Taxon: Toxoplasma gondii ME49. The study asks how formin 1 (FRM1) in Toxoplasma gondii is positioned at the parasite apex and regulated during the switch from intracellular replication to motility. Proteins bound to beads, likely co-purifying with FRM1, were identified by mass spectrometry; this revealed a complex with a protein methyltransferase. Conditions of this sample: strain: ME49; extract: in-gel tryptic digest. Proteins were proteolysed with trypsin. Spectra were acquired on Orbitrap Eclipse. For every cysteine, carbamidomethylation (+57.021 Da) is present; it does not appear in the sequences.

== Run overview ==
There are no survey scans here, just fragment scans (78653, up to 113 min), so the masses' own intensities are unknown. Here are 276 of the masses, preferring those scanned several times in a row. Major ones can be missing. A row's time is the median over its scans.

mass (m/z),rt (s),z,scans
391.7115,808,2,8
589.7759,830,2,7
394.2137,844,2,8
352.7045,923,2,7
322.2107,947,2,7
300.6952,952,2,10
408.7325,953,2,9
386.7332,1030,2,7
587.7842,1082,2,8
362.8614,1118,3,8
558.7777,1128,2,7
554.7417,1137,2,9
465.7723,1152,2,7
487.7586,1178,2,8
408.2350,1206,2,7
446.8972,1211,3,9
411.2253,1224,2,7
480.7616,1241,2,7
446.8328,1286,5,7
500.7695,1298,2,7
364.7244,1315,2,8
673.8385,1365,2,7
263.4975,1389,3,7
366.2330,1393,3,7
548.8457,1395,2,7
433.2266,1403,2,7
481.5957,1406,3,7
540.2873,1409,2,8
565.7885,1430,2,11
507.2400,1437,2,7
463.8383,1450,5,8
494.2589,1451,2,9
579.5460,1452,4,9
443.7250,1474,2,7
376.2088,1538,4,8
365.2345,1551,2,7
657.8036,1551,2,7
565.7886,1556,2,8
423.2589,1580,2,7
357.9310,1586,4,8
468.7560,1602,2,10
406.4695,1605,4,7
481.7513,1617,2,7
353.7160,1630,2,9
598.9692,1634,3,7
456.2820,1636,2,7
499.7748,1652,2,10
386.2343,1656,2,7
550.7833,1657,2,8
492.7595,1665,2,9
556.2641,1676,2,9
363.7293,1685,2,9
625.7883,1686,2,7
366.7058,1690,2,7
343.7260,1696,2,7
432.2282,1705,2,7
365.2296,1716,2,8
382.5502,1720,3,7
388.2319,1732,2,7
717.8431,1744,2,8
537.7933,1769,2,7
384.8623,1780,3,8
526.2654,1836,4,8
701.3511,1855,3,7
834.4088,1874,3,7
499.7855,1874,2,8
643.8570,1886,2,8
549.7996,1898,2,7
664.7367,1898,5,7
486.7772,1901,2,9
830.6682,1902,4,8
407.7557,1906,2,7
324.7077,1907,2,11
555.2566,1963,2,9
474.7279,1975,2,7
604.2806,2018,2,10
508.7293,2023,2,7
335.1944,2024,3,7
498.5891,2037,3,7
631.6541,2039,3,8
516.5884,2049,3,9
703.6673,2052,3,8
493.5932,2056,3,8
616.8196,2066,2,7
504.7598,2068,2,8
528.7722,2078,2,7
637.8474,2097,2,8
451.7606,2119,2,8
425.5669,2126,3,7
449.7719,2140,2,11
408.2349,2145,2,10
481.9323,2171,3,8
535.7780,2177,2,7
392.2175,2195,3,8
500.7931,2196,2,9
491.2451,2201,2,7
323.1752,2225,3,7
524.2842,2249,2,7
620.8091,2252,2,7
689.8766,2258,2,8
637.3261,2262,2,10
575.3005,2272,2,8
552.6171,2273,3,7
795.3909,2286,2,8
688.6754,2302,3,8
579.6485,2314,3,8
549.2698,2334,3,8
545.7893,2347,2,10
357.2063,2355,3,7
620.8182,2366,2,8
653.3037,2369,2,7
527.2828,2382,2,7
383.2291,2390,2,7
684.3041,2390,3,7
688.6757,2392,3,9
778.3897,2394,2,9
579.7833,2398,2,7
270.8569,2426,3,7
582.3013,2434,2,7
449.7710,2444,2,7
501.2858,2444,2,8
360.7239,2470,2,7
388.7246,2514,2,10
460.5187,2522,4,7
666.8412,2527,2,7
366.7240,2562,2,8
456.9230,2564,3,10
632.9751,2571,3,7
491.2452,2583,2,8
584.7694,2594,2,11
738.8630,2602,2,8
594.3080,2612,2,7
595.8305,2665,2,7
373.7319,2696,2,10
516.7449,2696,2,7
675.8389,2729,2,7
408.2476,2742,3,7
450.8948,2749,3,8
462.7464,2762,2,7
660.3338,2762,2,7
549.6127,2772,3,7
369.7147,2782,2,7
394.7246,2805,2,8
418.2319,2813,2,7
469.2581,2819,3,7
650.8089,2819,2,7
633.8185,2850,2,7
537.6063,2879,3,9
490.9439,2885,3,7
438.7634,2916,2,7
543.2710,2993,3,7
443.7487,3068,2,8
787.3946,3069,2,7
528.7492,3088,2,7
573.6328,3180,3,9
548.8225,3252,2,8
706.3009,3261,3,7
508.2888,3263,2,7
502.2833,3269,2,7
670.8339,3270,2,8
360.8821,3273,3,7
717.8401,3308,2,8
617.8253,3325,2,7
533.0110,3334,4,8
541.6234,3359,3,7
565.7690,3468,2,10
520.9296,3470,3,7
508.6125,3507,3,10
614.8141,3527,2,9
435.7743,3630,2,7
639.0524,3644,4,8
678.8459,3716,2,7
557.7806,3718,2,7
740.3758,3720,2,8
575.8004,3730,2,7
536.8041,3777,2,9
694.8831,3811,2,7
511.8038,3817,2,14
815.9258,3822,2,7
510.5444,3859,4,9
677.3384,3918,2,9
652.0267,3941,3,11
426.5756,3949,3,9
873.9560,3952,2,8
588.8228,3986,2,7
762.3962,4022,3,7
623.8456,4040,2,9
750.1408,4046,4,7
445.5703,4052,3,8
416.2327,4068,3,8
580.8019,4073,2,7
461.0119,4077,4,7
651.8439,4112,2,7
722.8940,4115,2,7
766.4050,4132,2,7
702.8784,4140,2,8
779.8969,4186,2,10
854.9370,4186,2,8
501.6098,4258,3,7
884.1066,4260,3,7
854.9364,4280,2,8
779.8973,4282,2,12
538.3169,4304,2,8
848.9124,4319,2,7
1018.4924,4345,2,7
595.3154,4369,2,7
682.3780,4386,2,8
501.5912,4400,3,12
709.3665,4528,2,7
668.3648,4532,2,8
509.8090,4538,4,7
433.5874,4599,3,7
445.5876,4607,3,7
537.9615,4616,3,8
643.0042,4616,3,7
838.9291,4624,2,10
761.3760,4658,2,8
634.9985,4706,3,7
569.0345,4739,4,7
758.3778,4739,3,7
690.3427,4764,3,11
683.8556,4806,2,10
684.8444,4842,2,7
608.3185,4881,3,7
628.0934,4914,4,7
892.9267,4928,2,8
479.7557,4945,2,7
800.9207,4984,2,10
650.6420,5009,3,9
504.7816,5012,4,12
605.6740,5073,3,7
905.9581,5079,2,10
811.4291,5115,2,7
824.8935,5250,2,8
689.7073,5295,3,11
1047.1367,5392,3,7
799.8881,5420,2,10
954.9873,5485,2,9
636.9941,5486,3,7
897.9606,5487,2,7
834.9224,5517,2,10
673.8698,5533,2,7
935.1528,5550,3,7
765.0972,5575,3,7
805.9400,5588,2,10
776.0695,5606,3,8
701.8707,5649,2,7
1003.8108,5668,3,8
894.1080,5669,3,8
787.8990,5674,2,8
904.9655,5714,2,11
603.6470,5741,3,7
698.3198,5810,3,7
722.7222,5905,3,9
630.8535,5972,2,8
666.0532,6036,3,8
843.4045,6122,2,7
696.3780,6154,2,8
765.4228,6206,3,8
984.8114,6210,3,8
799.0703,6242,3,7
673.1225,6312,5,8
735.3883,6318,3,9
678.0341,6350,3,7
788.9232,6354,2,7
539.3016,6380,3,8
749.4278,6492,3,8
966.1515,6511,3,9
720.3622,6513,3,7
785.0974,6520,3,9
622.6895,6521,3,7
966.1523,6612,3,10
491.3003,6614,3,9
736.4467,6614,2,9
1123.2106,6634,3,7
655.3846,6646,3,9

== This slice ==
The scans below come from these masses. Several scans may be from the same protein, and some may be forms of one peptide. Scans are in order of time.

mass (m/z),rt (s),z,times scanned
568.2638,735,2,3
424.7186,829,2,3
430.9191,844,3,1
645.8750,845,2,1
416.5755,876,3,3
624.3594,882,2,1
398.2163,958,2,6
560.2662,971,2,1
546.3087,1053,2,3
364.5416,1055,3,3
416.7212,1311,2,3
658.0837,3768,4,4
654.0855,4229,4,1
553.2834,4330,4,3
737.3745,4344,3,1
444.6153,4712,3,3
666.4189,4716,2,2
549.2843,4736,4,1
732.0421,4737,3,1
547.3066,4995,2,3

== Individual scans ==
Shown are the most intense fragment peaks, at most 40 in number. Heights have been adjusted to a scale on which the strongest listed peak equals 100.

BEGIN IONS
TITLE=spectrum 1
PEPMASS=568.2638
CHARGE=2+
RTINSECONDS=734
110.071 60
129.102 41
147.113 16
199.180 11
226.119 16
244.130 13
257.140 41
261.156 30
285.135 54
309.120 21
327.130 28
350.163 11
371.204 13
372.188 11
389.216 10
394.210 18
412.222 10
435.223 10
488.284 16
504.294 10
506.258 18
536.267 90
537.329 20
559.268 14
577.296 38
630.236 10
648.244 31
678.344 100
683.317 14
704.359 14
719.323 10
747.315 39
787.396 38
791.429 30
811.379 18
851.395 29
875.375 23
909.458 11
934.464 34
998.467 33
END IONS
Peak assignments:
147.113 → y1 +K
261.156 → y2 +N
389.216 → y3 +Q
488.284 → y4 +V
704.359 → y6 +SE
851.395 → y7 +M[Oxidation]
998.467 → y8 +F
285.135 → b2 +HF
648.244 → b5 +M[Oxidation]SE
747.315 → b6 +V
875.375 → b7 +Q
129.102 → y1-H2O
244.130 → y2-NH3
371.204 → y3-H2O
372.188 → y3-NH3
787.396 → y7-CH4SO
934.464 → y8-CH4SO
630.236 → b5-H2O
683.317 → b6-CH4SO
811.379 → b7-CH4SO
257.140 → a2
719.323 → a6
536.267 → precursor-CH4SO++
110.071 → H immonium
Peptide call: HFM[Oxidation]SEVQNK
Reliability: 99%
From: Proliferation-associated protein 2G4, putative (TGME49_279390, S8GGC0)
Looks chimeric with: EGGTITAANSSK, 2+, precursor 568.28. Ions: y4 435.223, y5 506.258, y6 577.296, y7 678.344, y8 791.429

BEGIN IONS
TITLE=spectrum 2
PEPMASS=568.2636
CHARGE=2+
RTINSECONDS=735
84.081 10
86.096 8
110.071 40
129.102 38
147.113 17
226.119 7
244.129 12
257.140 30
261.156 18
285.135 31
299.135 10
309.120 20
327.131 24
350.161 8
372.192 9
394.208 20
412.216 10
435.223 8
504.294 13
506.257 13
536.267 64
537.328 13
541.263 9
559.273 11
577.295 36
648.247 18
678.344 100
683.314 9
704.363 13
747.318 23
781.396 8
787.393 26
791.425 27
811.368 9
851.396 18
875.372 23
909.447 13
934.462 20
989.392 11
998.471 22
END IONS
The same precursor as scan 1 and at about the same time. Recurring here: scan 1's b5, b6, b7, y1, y2, y6, y7 and y8.
Peak assignments:
147.113 → y1 +K
261.156 → y2 +N
704.363 → y6
851.396 → y7 +M[Oxidation]
998.471 → y8 +F
285.135 → b2 +HF
648.247 → b5 +M[Oxidation]SE
747.318 → b6 +V
875.372 → b7 +Q
129.102 → y1-H2O
244.129 → y2-NH3
372.192 → y3-NH3
787.393 → y7-CH4SO
934.462 → y8-CH4SO
683.314 → b6-CH4SO
257.140 → a2
536.267 → precursor-CH4SO++
84.081 → K-NH3 immonium
110.071 → H immonium
Peptide call: HFM[Oxidation]SEVQNK
Reliability: 99%
From: Proliferation-associated protein 2G4, putative (TGME49_279390, S8GGC0)
Looks chimeric with: EGGTITAANSSK, 2+, precursor 568.28. Ions: y4 435.223, y5 506.257, b6 559.273, y6 577.295, y7 678.344, y8 791.425

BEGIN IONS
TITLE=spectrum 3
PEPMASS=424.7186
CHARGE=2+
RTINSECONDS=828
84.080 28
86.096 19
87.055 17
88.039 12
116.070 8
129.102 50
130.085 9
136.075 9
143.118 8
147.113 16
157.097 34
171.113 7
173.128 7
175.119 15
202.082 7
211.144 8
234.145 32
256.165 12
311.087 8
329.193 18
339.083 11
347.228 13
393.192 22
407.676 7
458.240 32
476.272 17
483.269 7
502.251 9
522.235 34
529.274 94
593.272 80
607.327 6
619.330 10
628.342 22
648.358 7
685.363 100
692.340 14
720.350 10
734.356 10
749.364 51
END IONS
Peak assignments:
175.119 → y1 +R
393.192 → y3 +AM[Oxidation]
522.235 → y4 +E
593.272 → y5 +A
692.340 → y6 +V
749.364 → y7 +G
157.097 → b2 +VG
256.165 → b3 +V
329.193 → y3-CH4SO
458.240 → y4-CH4SO
529.274 → y5-CH4SO
628.342 → y6-CH4SO
685.363 → y7-CH4SO
129.102 → a2
Peptide call: VGVAEAM[Oxidation]R
Reliability: 99%
From: Proliferation-associated protein 2G4, putative (TGME49_279390, S8GGC0)

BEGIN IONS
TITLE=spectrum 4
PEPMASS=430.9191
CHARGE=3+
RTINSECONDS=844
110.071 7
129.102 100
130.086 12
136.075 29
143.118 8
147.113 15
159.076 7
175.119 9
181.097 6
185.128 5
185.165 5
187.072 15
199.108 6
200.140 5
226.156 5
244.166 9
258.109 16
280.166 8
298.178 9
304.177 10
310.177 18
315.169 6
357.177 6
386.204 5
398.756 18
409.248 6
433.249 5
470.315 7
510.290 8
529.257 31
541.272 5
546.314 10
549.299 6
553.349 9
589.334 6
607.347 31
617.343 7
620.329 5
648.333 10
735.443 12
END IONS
Peak assignments:
147.113 → y1 +K
310.177 → y2 +Y
409.248 → y3 +V
510.290 → y4 +T
607.347 → y5 +P
304.177 → y5++
735.443 → y6 +K
546.314 → y10++
200.140 → b2 +AK
315.169 → b3 +D
386.204 → b4 +A
129.102 → y1-H2O
130.086 → y1-NH3
589.334 → y5-H2O
433.249 → b9-NH3++
258.109 → int DAA
280.166 → int PTV-H2O
298.178 → int PTV
357.177 → int DAAV
136.075 → Y immonium
Peptide call: AKDAAVKPTVYK
Reliability: 99%
From: Proliferation-associated protein 2G4, putative (TGME49_279390, S8GGC0)

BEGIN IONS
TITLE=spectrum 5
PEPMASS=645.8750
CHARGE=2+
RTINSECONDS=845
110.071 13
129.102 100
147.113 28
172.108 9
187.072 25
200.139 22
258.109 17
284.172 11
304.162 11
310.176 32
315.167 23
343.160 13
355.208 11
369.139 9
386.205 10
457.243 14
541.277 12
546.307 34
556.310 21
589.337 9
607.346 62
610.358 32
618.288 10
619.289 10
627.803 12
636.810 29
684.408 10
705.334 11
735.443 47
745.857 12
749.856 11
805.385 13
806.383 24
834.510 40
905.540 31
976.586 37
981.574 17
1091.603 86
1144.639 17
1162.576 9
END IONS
Same neutral mass as scan 4, in a different charge state and at about the same time. Recurring here: scan 4's b2, b3, b4, y1, y2, y5, y6 and y10++.
Peak assignments:
147.113 → y1 +K
310.176 → y2 +Y
607.346 → y5 +PTV
735.443 → y6 +K
834.510 → y7 +V
905.540 → y8 +A
976.586 → y9 +A
1091.603 → y10 +D
546.307 → y10++
610.358 → y11++ +K
200.139 → b2 +AK
315.167 → b3 +D
386.205 → b4 +A
457.243 → b5 +A
556.310 → b6 +V
684.408 → b7 +K
981.574 → b10 +PTV
1144.639 → b11 +Y
129.102 → y1-H2O
589.337 → y5-H2O
187.072 → int DA
258.109 → int DAA
Peptide call: AKDAAVKPTVYK
Reliability: 99%
From: Proliferation-associated protein 2G4, putative (TGME49_279390, S8GGC0)

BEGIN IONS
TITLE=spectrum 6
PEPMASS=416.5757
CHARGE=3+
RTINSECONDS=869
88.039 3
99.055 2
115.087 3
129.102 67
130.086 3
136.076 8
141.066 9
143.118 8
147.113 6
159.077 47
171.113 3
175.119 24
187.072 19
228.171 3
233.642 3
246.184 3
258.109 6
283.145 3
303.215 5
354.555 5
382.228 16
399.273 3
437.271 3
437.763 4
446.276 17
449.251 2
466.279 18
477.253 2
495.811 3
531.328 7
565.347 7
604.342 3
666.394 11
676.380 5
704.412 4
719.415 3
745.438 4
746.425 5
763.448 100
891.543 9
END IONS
Peak assignments:
175.119 → y1 +R
303.215 → y2 +K
466.279 → y3 +Y
233.642 → y3++
565.347 → y4 +V
666.394 → y5 +T
763.448 → y6 +P
382.228 → y6++
891.543 → y7 +K
446.276 → y7++
495.811 → y8++ +V
531.328 → y9++ +A
354.555 → y9+++
187.072 → b2 +DA
258.109 → b3 +A
449.251 → y3-NH3
745.438 → y6-H2O
746.425 → y6-NH3
437.271 → y7-H2O++
437.763 → y7-NH3++
88.039 → a1
159.077 → a2
143.118 → int AV-CO
171.113 → int AV
228.171 → int VK
136.076 → Y immonium
Peptide call: DAAVKPTVYKR
Reliability: 99%
From: Proliferation-associated protein 2G4, putative (TGME49_279390, S8GGC0)

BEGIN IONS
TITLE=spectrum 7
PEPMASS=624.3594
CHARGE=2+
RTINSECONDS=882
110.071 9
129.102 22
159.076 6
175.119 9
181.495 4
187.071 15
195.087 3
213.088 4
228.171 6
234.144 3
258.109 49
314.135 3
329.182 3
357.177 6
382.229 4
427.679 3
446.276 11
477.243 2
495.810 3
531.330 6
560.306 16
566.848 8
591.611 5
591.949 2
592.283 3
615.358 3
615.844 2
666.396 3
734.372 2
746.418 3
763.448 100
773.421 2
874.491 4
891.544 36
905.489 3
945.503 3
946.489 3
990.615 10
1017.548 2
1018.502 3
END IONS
Same neutral mass as scan 6, in a different charge state and at about the same time. Recurring here: that scan's y1, y5, y6, y6++, y7, y7++, y8++ and y9++.
Peak assignments:
175.119 → y1 +R
666.396 → y5
763.448 → y6 +P
382.229 → y6++
891.544 → y7 +K
446.276 → y7++
990.615 → y8 +V
495.810 → y8++
531.330 → y9++ +A
566.848 → y10++ +A
187.071 → b2 +DA
258.109 → b3 +A
357.177 → b4 +V
945.503 → b9
746.418 → y6-NH3
159.076 → a2
329.182 → a4
615.358 → precursor-H2O++
615.844 → precursor-NH3++
228.171 → int VK
Peptide call: DAAVKPTVYKR
Reliability: 99%
From: Proliferation-associated protein 2G4, putative (TGME49_279390, S8GGC0)

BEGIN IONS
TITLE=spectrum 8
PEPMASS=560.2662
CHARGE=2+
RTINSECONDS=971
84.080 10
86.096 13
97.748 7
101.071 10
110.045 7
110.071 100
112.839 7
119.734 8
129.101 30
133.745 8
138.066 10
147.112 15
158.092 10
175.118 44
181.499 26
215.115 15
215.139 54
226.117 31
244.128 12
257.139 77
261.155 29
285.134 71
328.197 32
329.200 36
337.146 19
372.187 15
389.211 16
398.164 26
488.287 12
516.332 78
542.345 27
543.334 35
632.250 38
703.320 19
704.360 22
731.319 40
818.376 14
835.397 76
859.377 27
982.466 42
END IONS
Compared with scan 2, the neutral mass is about 15.99 Da lighter. Recurring here: that scan's b2, y1, y2 and y6. Shifted by that mass: that scan's b5 to 632.250, b6 to 731.319, b7 to 859.377, y7 to 835.397, y8 to 982.466.
Peak assignments:
147.112 → y1 +K
261.155 → y2 +N
389.211 → y3 +Q
488.287 → y4 +V
704.360 → y6 +SE
835.397 → y7 +M
982.466 → y8 +F
285.134 → b2 +HF
632.250 → b5 +MSE
731.319 → b6 +V
859.377 → b7 +Q
129.101 → y1-H2O
244.128 → y2-NH3
372.187 → y3-NH3
818.376 → y7-NH3
398.164 → b3-H2O
257.139 → a2
703.320 → a6
84.080 → K-NH3 immonium
101.071 → Q immonium
110.071 → H immonium
Peptide call: HFMSEVQNK
Reliability: 99%
From: Proliferation-associated protein 2G4, putative (TGME49_279390, S8GGC0)

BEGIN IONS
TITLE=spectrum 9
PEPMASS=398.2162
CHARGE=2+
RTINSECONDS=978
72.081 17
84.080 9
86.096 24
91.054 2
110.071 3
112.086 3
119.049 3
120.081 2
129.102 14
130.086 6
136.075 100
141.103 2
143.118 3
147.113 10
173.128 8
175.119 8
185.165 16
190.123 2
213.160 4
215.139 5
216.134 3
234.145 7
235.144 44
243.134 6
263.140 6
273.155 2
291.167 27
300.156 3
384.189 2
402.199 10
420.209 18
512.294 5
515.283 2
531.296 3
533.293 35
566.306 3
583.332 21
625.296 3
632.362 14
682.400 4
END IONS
Peak assignments:
147.113 → y1 +K
234.145 → y2 +S
291.167 → y3 +G
420.209 → y4 +E
533.293 → y5 +I
632.362 → y6 +V
263.140 → b2 +YV
129.102 → y1-H2O
130.086 → y1-NH3
216.134 → y2-H2O
273.155 → y3-H2O
402.199 → y4-H2O
515.283 → y5-H2O
235.144 → a2
185.165 → int VI-CO
213.160 → int VI
215.139 → int IE-CO
243.134 → int IE
300.156 → int IEG
72.081 → V immonium
84.080 → K-NH3 immonium
86.096 → L/I immonium
136.075 → Y immonium
Peptide call: YVIEGSK
Reliability: 99%
From: Proliferation-associated protein 2G4, putative (TGME49_279390, S8GGC0)

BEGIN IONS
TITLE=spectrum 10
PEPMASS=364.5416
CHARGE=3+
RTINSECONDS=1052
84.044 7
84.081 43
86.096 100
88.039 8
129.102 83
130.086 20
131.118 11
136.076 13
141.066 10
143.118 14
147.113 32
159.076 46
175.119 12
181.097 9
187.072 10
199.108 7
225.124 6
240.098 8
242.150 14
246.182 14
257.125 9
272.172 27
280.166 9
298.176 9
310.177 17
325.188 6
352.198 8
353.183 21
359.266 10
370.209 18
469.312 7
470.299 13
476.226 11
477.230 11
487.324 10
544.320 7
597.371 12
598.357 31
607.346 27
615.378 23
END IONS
Compared with scan 6, this peptide measures about 156.10 Da lighter. The peaks in common include scan 6's b2. Shifted by that mass: that scan's y2 to 147.113 (y1 here), y3 to 310.177 (y2 here), y6 to 607.346 (y5 here).
Peak assignments:
147.113 → y1 +K
310.177 → y2 +Y
607.346 → y5 +PTV
187.072 → b2 +DA
129.102 → y1-H2O
130.086 → y1-NH3
240.098 → b3-H2O
88.039 → a1
159.076 → a2
242.150 → int AAV
280.166 → int PTV-H2O
298.176 → int PTV
84.081 → K-NH3 immonium
136.076 → Y immonium
Peptide call: DAAVKPTVYK
Reliability: 90%
From: Proliferation-associated protein 2G4, putative (TGME49_279390, S8GGC0)

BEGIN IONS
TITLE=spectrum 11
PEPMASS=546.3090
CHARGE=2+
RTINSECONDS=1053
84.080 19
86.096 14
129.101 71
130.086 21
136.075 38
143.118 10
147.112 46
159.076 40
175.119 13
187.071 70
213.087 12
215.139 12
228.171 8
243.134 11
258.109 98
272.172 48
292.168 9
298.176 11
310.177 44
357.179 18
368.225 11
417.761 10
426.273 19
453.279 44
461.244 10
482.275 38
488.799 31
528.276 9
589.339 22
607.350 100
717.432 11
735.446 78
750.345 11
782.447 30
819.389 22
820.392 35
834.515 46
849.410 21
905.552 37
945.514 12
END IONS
The same neutral mass as scan 10, in a different charge state and at about the same time. The peaks in common include that scan's b2, y1, y2 and y5.
Peak assignments:
147.112 → y1 +K
310.177 → y2 +Y
607.350 → y5 +PTV
735.446 → y6 +K
368.225 → y6++
834.515 → y7 +V
417.761 → y7++
905.552 → y8 +A
453.279 → y8++
488.799 → y9++ +A
187.071 → b2 +DA
258.109 → b3 +A
357.179 → b4 +V
782.447 → b8
945.514 → b9 +Y
130.086 → y1-NH3
292.168 → y2-H2O
589.339 → y5-H2O
717.432 → y6-H2O
159.076 → a2
228.171 → int VK
298.176 → int PTV
426.273 → int VKPT
461.244 → int PTVY
84.080 → K-NH3 immonium
136.075 → Y immonium
Peptide call: DAAVKPTVYK
Reliability: 99%
From: Proliferation-associated protein 2G4, putative (TGME49_279390, S8GGC0)

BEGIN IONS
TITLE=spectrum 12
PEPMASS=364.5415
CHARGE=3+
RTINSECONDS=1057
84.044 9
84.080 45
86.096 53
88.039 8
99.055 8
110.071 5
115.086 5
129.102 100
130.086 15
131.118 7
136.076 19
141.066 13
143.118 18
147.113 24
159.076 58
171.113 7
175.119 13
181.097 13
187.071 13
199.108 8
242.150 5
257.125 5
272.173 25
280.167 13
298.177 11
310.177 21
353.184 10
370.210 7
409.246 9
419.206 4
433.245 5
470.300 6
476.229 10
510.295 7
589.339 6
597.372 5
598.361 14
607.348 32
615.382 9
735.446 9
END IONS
Same precursor as scan 10 and at about the same time. The peaks in common include that scan's b2, y1, y2 and y5.
Peak assignments:
147.113 → y1 +K
310.177 → y2 +Y
409.246 → y3 +V
510.295 → y4 +T
607.348 → y5 +P
735.446 → y6 +K
187.071 → b2 +DA
129.102 → y1-H2O
130.086 → y1-NH3
589.339 → y5-H2O
88.039 → a1
159.076 → a2
242.150 → int AAV
280.167 → int PTV-H2O
298.177 → int PTV
84.080 → K-NH3 immonium
136.076 → Y immonium
Peptide call: DAAVKPTVYK
Reliability: 99%
From: Proliferation-associated protein 2G4, putative (TGME49_279390, S8GGC0)

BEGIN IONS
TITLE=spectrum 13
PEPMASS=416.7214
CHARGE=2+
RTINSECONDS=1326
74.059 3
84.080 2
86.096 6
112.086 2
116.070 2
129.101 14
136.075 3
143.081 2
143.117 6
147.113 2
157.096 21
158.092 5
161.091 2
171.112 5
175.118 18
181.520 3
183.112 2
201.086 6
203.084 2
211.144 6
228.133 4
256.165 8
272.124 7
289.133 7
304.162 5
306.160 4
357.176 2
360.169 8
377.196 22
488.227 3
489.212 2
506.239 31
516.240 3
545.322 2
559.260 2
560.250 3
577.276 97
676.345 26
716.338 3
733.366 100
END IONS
Relative to scan 3, the neutral mass is about 15.99 Da lighter. Recurring here: that scan's b2, b3 and y1. Moved by the same mass: scan 3's y3 to 377.196, y4 to 506.239, y5 to 577.276, y6 to 676.345, y7 to 733.366.
Peak assignments:
175.118 → y1 +R
306.160 → y2 +M
377.196 → y3 +A
506.239 → y4 +E
577.276 → y5 +A
676.345 → y6 +V
733.366 → y7 +G
157.096 → b2 +VG
256.165 → b3 +V
158.092 → y1-NH3
289.133 → y2-NH3
360.169 → y3-NH3
488.227 → y4-H2O
489.212 → y4-NH3
559.260 → y5-H2O
560.250 → y5-NH3
716.338 → y7-NH3
129.101 → a2
143.117 → int VA-CO
171.112 → int VA
201.086 → int AE
203.084 → int AM
228.133 → int GVA
272.124 → int AEA
357.176 → int GVAE
112.086 → R-NH3 immonium
Peptide call: VGVAEAMR
Reliability: 99%
From: Proliferation-associated protein 2G4, putative (TGME49_279390, S8GGC0)

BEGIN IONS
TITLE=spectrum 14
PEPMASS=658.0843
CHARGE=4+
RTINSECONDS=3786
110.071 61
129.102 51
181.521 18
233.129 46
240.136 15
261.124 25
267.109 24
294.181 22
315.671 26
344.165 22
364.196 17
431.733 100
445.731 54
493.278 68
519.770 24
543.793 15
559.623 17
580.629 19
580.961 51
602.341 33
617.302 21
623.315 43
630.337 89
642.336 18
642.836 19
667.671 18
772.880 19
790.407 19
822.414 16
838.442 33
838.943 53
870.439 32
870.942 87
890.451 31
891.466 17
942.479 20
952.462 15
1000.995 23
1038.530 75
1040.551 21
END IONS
Peak assignments:
294.181 → y2 +FK
1038.530 → y9
519.770 → y9++
870.439 → y15++
580.629 → y15+++
267.109 → b2 +HE
493.278 → b4 +LL
630.337 → b5 +H
315.671 → b5++
364.196 → b6++ +P
890.451 → b7 +Y
445.731 → b7++
543.793 → b9++ +PV
617.302 → b10++ +M[Oxidation]
129.102 → y1-H2O
838.442 → y15-CH4SO++
602.341 → a5
233.129 → int PY-CO
261.124 → int PY
344.165 → int PVM[Oxidation]
110.071 → H immonium
838.943 → y15-CH4SO++ isotope
Peptide call: HELLHPYPVM[Oxidation]TEKPGEYVAQFK
Reliability: 90%
From: Proliferation-associated protein 2G4, putative (TGME49_279390, S8GGC0)

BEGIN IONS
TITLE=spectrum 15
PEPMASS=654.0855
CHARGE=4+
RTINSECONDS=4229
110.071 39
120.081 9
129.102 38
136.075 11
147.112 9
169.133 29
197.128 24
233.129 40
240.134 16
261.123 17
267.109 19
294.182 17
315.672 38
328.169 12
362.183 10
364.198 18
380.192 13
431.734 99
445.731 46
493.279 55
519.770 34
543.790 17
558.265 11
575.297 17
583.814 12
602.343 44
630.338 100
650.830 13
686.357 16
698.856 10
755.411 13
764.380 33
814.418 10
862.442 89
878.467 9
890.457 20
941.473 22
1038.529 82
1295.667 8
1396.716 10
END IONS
Relative to scan 14, the neutral mass is about 16.00 Da lighter. Recurring here: that scan's b5++, b6++, b7, b7++, b9++, y2, y9 and y9++. Moved by the same mass, divided by the ion's charge: scan 14's y15++ to 862.442, y15+++ to 575.297.
Peak assignments:
147.112 → y1 +K
294.182 → y2 +F
755.411 → y6
941.473 → y8 +GE
1038.529 → y9 +P
519.770 → y9++
583.814 → y10++ +K
1295.667 → y11 +E
1396.716 → y12 +T
698.856 → y12++
764.380 → y13++ +M
862.442 → y15++ +PV
575.297 → y15+++
267.109 → b2 +HE
380.192 → b3 +L
493.279 → b4 +L
630.338 → b5 +H
315.672 → b5++
364.198 → b6++ +P
890.457 → b7 +Y
445.731 → b7++
543.790 → b9++ +PV
129.102 → y1-H2O
362.183 → b3-H2O
650.830 → b11-H2O++
602.343 → a5
169.133 → int PV-CO
197.128 → int PV
233.129 → int PY-CO
261.123 → int PY
328.169 → int PVM
558.265 → int PVMTE
686.357 → int PVMTEK
110.071 → H immonium
120.081 → F immonium
136.075 → Y immonium
Peptide call: HELLHPYPVMTEKPGEYVAQFK
Reliability: 99%
From: Proliferation-associated protein 2G4, putative (TGME49_279390, S8GGC0)

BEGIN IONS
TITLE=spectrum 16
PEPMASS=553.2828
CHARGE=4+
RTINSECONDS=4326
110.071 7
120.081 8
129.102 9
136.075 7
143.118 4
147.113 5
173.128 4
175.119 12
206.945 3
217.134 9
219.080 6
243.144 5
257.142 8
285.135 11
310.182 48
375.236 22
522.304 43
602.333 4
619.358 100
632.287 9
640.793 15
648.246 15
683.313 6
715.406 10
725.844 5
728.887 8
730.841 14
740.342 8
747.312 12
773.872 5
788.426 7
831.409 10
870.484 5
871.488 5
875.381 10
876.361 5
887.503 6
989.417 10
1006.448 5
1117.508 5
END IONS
Against scan 1, this peptide measures about 1074.59 Da heavier. Shared peaks include that scan's b2, b5, b6 and b7.
Peak assignments:
175.119 → y1 +R
375.236 → y3 +SL
522.304 → y4 +F
619.358 → y5 +P
310.182 → y5++
285.135 → b2 +HF
648.246 → b5 +M[Oxidation]SE
747.312 → b6 +V
875.381 → b7 +Q
989.417 → b8 +N
1117.508 → b9 +K
640.793 → b10++ +Y
602.333 → y5-NH3
683.313 → b6-CH4SO
730.841 → b12-H2O++
257.142 → a2
243.144 → int NK
110.071 → H immonium
120.081 → F immonium
136.075 → Y immonium
Peptide call: HFM[Oxidation]SEVQNKYPTLPFSLR
Reliability: 99%
From: Proliferation-associated protein 2G4, putative (TGME49_279390, S8GGC0)

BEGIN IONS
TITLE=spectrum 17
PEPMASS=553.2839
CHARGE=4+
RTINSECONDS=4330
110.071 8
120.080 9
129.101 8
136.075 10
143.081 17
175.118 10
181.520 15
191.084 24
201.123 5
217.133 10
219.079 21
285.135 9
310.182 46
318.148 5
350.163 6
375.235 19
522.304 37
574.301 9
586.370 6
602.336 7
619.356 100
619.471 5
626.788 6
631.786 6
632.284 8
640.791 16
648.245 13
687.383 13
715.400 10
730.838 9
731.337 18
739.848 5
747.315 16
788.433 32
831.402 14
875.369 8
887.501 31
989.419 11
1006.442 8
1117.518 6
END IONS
The same precursor as scan 16 and at about the same time. The peaks in common include scan 16's b8, b9, b10++, y1, y3, y4, y5 and y5++.
Peak assignments:
175.118 → y1 +R
375.235 → y3 +SL
522.304 → y4 +F
619.356 → y5 +P
310.182 → y5++
285.135 → b2 +HF
648.245 → b5 +M[Oxidation]SE
747.315 → b6 +V
875.369 → b7 +Q
989.419 → b8 +N
1117.518 → b9 +K
640.791 → b10++ +Y
602.336 → y5-NH3
631.786 → b10-H2O++
730.838 → b12-H2O++
201.123 → int SL
110.071 → H immonium
120.080 → F immonium
136.075 → Y immonium
632.284 → b10-H2O++ isotope
Peptide call: HFM[Oxidation]SEVQNKYPTLPFSLR
Reliability: 99%
From: Proliferation-associated protein 2G4, putative (TGME49_279390, S8GGC0)

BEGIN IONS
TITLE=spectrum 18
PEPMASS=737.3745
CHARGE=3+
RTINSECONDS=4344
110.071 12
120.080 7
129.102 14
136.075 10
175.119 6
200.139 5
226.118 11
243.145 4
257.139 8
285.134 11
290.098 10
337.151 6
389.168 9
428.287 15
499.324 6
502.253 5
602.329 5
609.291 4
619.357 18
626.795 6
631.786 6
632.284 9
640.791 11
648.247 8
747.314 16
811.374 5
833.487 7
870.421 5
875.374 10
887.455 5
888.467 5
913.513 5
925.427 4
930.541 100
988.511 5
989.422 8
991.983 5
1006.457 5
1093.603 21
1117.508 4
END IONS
The same neutral mass as scan 16, at another charge and at about the same time. Shared peaks include scan 16's b5, b6, b7, b8, b9, b10++, y1 and y5.
Peak assignments:
175.119 → y1 +R
619.357 → y5
833.487 → y7 +TL
930.541 → y8 +P
1093.603 → y9 +Y
285.134 → b2 +HF
648.247 → b5 +M[Oxidation]SE
747.314 → b6 +V
875.374 → b7 +Q
989.422 → b8 +N
1117.508 → b9 +K
640.791 → b10++ +Y
602.329 → y5-NH3
913.513 → y8-NH3
811.374 → b7-CH4SO
631.786 → b10-H2O++
257.139 → a2
243.145 → int NK
110.071 → H immonium
120.080 → F immonium
136.075 → Y immonium
632.284 → b10-H2O++ isotope
Peptide call: HFM[Oxidation]SEVQNKYPTLPFSLR
Reliability: 99%
From: Proliferation-associated protein 2G4, putative (TGME49_279390, S8GGC0)

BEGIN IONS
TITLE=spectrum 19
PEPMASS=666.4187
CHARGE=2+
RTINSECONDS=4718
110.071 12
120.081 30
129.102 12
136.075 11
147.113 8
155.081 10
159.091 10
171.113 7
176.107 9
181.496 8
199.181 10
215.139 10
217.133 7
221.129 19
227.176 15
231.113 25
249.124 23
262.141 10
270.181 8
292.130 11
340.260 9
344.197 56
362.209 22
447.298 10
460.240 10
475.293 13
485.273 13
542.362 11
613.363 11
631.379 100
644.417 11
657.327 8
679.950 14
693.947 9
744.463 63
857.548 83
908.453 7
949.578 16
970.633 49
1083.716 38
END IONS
Peak assignments:
147.113 → y1 +K
631.379 → y6
744.463 → y7 +L
857.548 → y8 +L
970.633 → y9 +L
1083.716 → y10 +L
542.362 → y10++
249.124 → b2 +FT
362.209 → b3 +L
475.293 → b4 +L
129.102 → y1-H2O
613.363 → y6-H2O
231.113 → b2-H2O
344.197 → b3-H2O
221.129 → a2
447.298 → a4
199.181 → int LL-CO
215.139 → int TL
227.176 → int LL
340.260 → int LLL
485.273 → int PTGTK
120.081 → F immonium
Peptide call: FTLLLLPTGTKK
Reliability: 99%
From: Proliferation-associated protein 2G4, putative (TGME49_279390, S8GGC0)

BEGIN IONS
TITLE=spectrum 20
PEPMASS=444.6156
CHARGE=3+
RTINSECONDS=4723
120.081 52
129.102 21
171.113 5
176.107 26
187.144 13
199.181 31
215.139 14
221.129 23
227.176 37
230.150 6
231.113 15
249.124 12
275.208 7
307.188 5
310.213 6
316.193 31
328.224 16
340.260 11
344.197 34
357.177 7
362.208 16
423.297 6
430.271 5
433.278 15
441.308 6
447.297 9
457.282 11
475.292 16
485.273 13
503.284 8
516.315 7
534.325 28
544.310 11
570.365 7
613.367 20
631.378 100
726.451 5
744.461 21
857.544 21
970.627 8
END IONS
Same neutral mass as scan 19, at another charge and at about the same time. Shared peaks include that scan's b2, b3, b4, y6, y7, y8 and y9.
Peak assignments:
275.208 → y2 +KK
433.278 → y4 +GT
534.325 → y5 +T
631.378 → y6 +P
316.193 → y6++
744.461 → y7 +L
857.544 → y8 +L
970.627 → y9 +L
249.124 → b2 +FT
362.208 → b3 +L
475.292 → b4 +L
129.102 → y1-H2O
516.315 → y5-H2O
613.367 → y6-H2O
307.188 → y6-H2O++
726.451 → y7-H2O
231.113 → b2-H2O
344.197 → b3-H2O
457.282 → b4-H2O
570.365 → b5-H2O
221.129 → a2
447.297 → a4
187.144 → int TL-CO
199.181 → int LL-CO
215.139 → int TL
227.176 → int LL
230.150 → int TK
310.213 → int TLL-H2O
328.224 → int TLL
340.260 → int LLL
357.177 → int PTGT
441.308 → int TLLL
485.273 → int PTGTK
120.081 → F immonium
Peptide call: FTLLLLPTGTKK
Reliability: 99%
From: Proliferation-associated protein 2G4, putative (TGME49_279390, S8GGC0)

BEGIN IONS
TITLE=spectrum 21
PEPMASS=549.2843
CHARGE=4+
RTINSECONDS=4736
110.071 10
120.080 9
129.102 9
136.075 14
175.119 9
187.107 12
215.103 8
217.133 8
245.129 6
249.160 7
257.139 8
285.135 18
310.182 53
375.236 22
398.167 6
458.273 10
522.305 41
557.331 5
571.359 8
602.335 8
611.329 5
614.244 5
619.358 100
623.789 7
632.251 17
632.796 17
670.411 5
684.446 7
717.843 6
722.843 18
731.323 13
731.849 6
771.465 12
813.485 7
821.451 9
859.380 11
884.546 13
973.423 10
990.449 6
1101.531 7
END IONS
Compared with scan 18, the neutral mass is about 15.99 Da lighter. Recurring here: scan 18's b2, y1 and y5. Moved by the same mass, divided by the ion's charge: scan 18's b5 to 632.251, b6 to 731.323, b7 to 859.380, b8 to 973.423, b10++ to 632.796.
Peak assignments:
175.119 → y1 +R
375.236 → y3 +SL
522.305 → y4 +F
619.358 → y5 +P
310.182 → y5++
285.135 → b2 +HF
632.251 → b5 +MSE
731.323 → b6 +V
859.380 → b7 +Q
973.423 → b8 +N
632.796 → b10++ +KY
731.849 → b12++ +PT
602.335 → y5-NH3
398.167 → b3-H2O
614.244 → b5-H2O
623.789 → b10-H2O++
722.843 → b12-H2O++
257.139 → a2
217.133 → int PF-CO
245.129 → int PF
110.071 → H immonium
120.080 → F immonium
136.075 → Y immonium
Peptide call: HFMSEVQNKYPTLPFSLR
Reliability: 99%
From: Proliferation-associated protein 2G4, putative (TGME49_279390, S8GGC0)

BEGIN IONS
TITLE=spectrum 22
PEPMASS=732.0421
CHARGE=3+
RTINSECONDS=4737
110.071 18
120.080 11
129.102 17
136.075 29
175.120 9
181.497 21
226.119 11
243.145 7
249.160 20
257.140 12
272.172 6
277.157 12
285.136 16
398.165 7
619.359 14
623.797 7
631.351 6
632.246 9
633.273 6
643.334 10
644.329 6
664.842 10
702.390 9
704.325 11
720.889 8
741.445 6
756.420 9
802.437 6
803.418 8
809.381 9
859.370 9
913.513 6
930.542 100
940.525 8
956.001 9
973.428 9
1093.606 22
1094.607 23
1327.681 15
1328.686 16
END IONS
The same neutral mass as scan 21, in a different charge state and at about the same time. Shared peaks include scan 21's b2, b5, b8, y1 and y5.
Peak assignments:
175.120 → y1 +R
619.359 → y5
930.542 → y8 +PTL
1093.606 → y9 +Y
285.136 → b2 +HF
632.246 → b5 +MSE
973.428 → b8 +VQN
913.513 → y8-NH3
398.165 → b3-H2O
257.140 → a2
243.145 → int NK
110.071 → H immonium
120.080 → F immonium
136.075 → Y immonium
1094.607 → y9 isotope
Peptide call: HFMSEVQNKYPTLPFSLR
Reliability: 90%
From: Proliferation-associated protein 2G4, putative (TGME49_279390, S8GGC0)

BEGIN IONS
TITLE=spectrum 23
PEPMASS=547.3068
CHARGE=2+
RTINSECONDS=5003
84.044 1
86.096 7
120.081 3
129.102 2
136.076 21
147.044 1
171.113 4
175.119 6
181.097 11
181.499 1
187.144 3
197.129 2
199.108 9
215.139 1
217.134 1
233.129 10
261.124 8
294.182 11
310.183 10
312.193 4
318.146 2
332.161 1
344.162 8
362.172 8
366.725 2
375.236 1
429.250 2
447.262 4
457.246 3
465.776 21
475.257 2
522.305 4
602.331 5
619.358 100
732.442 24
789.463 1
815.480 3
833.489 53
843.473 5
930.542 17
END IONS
Relative to scan 22, this peptide measures about 1100.51 Da lighter. Recurring here: that scan's y1, y5 and y8.
Peak assignments:
175.119 → y1 +R
375.236 → y3 +SL
522.305 → y4 +F
619.358 → y5 +P
310.183 → y5++
732.442 → y6 +L
366.725 → y6++
833.489 → y7 +T
930.542 → y8 +P
465.776 → y8++
261.124 → b2 +YP
362.172 → b3 +T
475.257 → b4 +L
602.331 → y5-NH3
815.480 → y7-H2O
344.162 → b3-H2O
457.246 → b4-H2O
233.129 → a2
447.262 → a4
171.113 → int PT-CO
181.097 → int PT-H2O
187.144 → int TL-CO
197.129 → int TL-H2O
199.108 → int PT
215.139 → int TL
294.182 → int PTL-H2O
312.193 → int PTL
332.161 → int PFS
86.096 → L/I immonium
120.081 → F immonium
136.076 → Y immonium
Peptide call: YPTLPFSLR
Reliability: 99%
From: Proliferation-associated protein 2G4, putative (TGME49_279390, S8GGC0)

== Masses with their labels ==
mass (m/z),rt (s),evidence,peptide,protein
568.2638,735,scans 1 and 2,HFM[Oxidation]SEVQNK,"Proliferation-associated protein 2G4, putative (S8GGC0)"
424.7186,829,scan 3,VGVAEAM[Oxidation]R,"Proliferation-associated protein 2G4, putative (S8GGC0)"
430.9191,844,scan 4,AKDAAVKPTVYK,"Proliferation-associated protein 2G4, putative (S8GGC0)"
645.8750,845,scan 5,AKDAAVKPTVYK,"Proliferation-associated protein 2G4, putative (S8GGC0)"
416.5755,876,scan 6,DAAVKPTVYKR,"Proliferation-associated protein 2G4, putative (S8GGC0)"
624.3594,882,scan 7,DAAVKPTVYKR,"Proliferation-associated protein 2G4, putative (S8GGC0)"
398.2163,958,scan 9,YVIEGSK,"Proliferation-associated protein 2G4, putative (S8GGC0)"
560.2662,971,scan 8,HFMSEVQNK,"Proliferation-associated protein 2G4, putative (S8GGC0)"
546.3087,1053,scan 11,DAAVKPTVYK,"Proliferation-associated protein 2G4, putative (S8GGC0)"
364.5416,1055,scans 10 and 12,DAAVKPTVYK,"Proliferation-associated protein 2G4, putative (S8GGC0)"
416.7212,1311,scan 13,VGVAEAMR,"Proliferation-associated protein 2G4, putative (S8GGC0)"
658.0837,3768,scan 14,HELLHPYPVM[Oxidation]TEKPGEYVAQFK,"Proliferation-associated protein 2G4, putative (S8GGC0)"
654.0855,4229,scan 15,HELLHPYPVMTEKPGEYVAQFK,"Proliferation-associated protein 2G4, putative (S8GGC0)"
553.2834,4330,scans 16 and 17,HFM[Oxidation]SEVQNKYPTLPFSLR,"Proliferation-associated protein 2G4, putative (S8GGC0)"
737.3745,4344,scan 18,HFM[Oxidation]SEVQNKYPTLPFSLR,"Proliferation-associated protein 2G4, putative (S8GGC0)"
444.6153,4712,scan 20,FTLLLLPTGTKK,"Proliferation-associated protein 2G4, putative (S8GGC0)"
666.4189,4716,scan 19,FTLLLLPTGTKK,"Proliferation-associated protein 2G4, putative (S8GGC0)"
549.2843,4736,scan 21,HFMSEVQNKYPTLPFSLR,"Proliferation-associated protein 2G4, putative (S8GGC0)"
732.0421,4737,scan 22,HFMSEVQNKYPTLPFSLR,"Proliferation-associated protein 2G4, putative (S8GGC0)"
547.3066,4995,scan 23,YPTLPFSLR,"Proliferation-associated protein 2G4, putative (S8GGC0)"

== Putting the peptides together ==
- Scans 1, 2, 3, 4, 5, 6, 7, 8, 9, 10, 11, 12, 13, 14, 15, 16, 17, 18, 19, 20, 21, 22 and 23: 10 peptides of Proliferation-associated protein 2G4, putative (TGME49_279390, S8GGC0). These scans cover residues 272-278, 316-328, 343-360 and 370-411 of its 462 residues.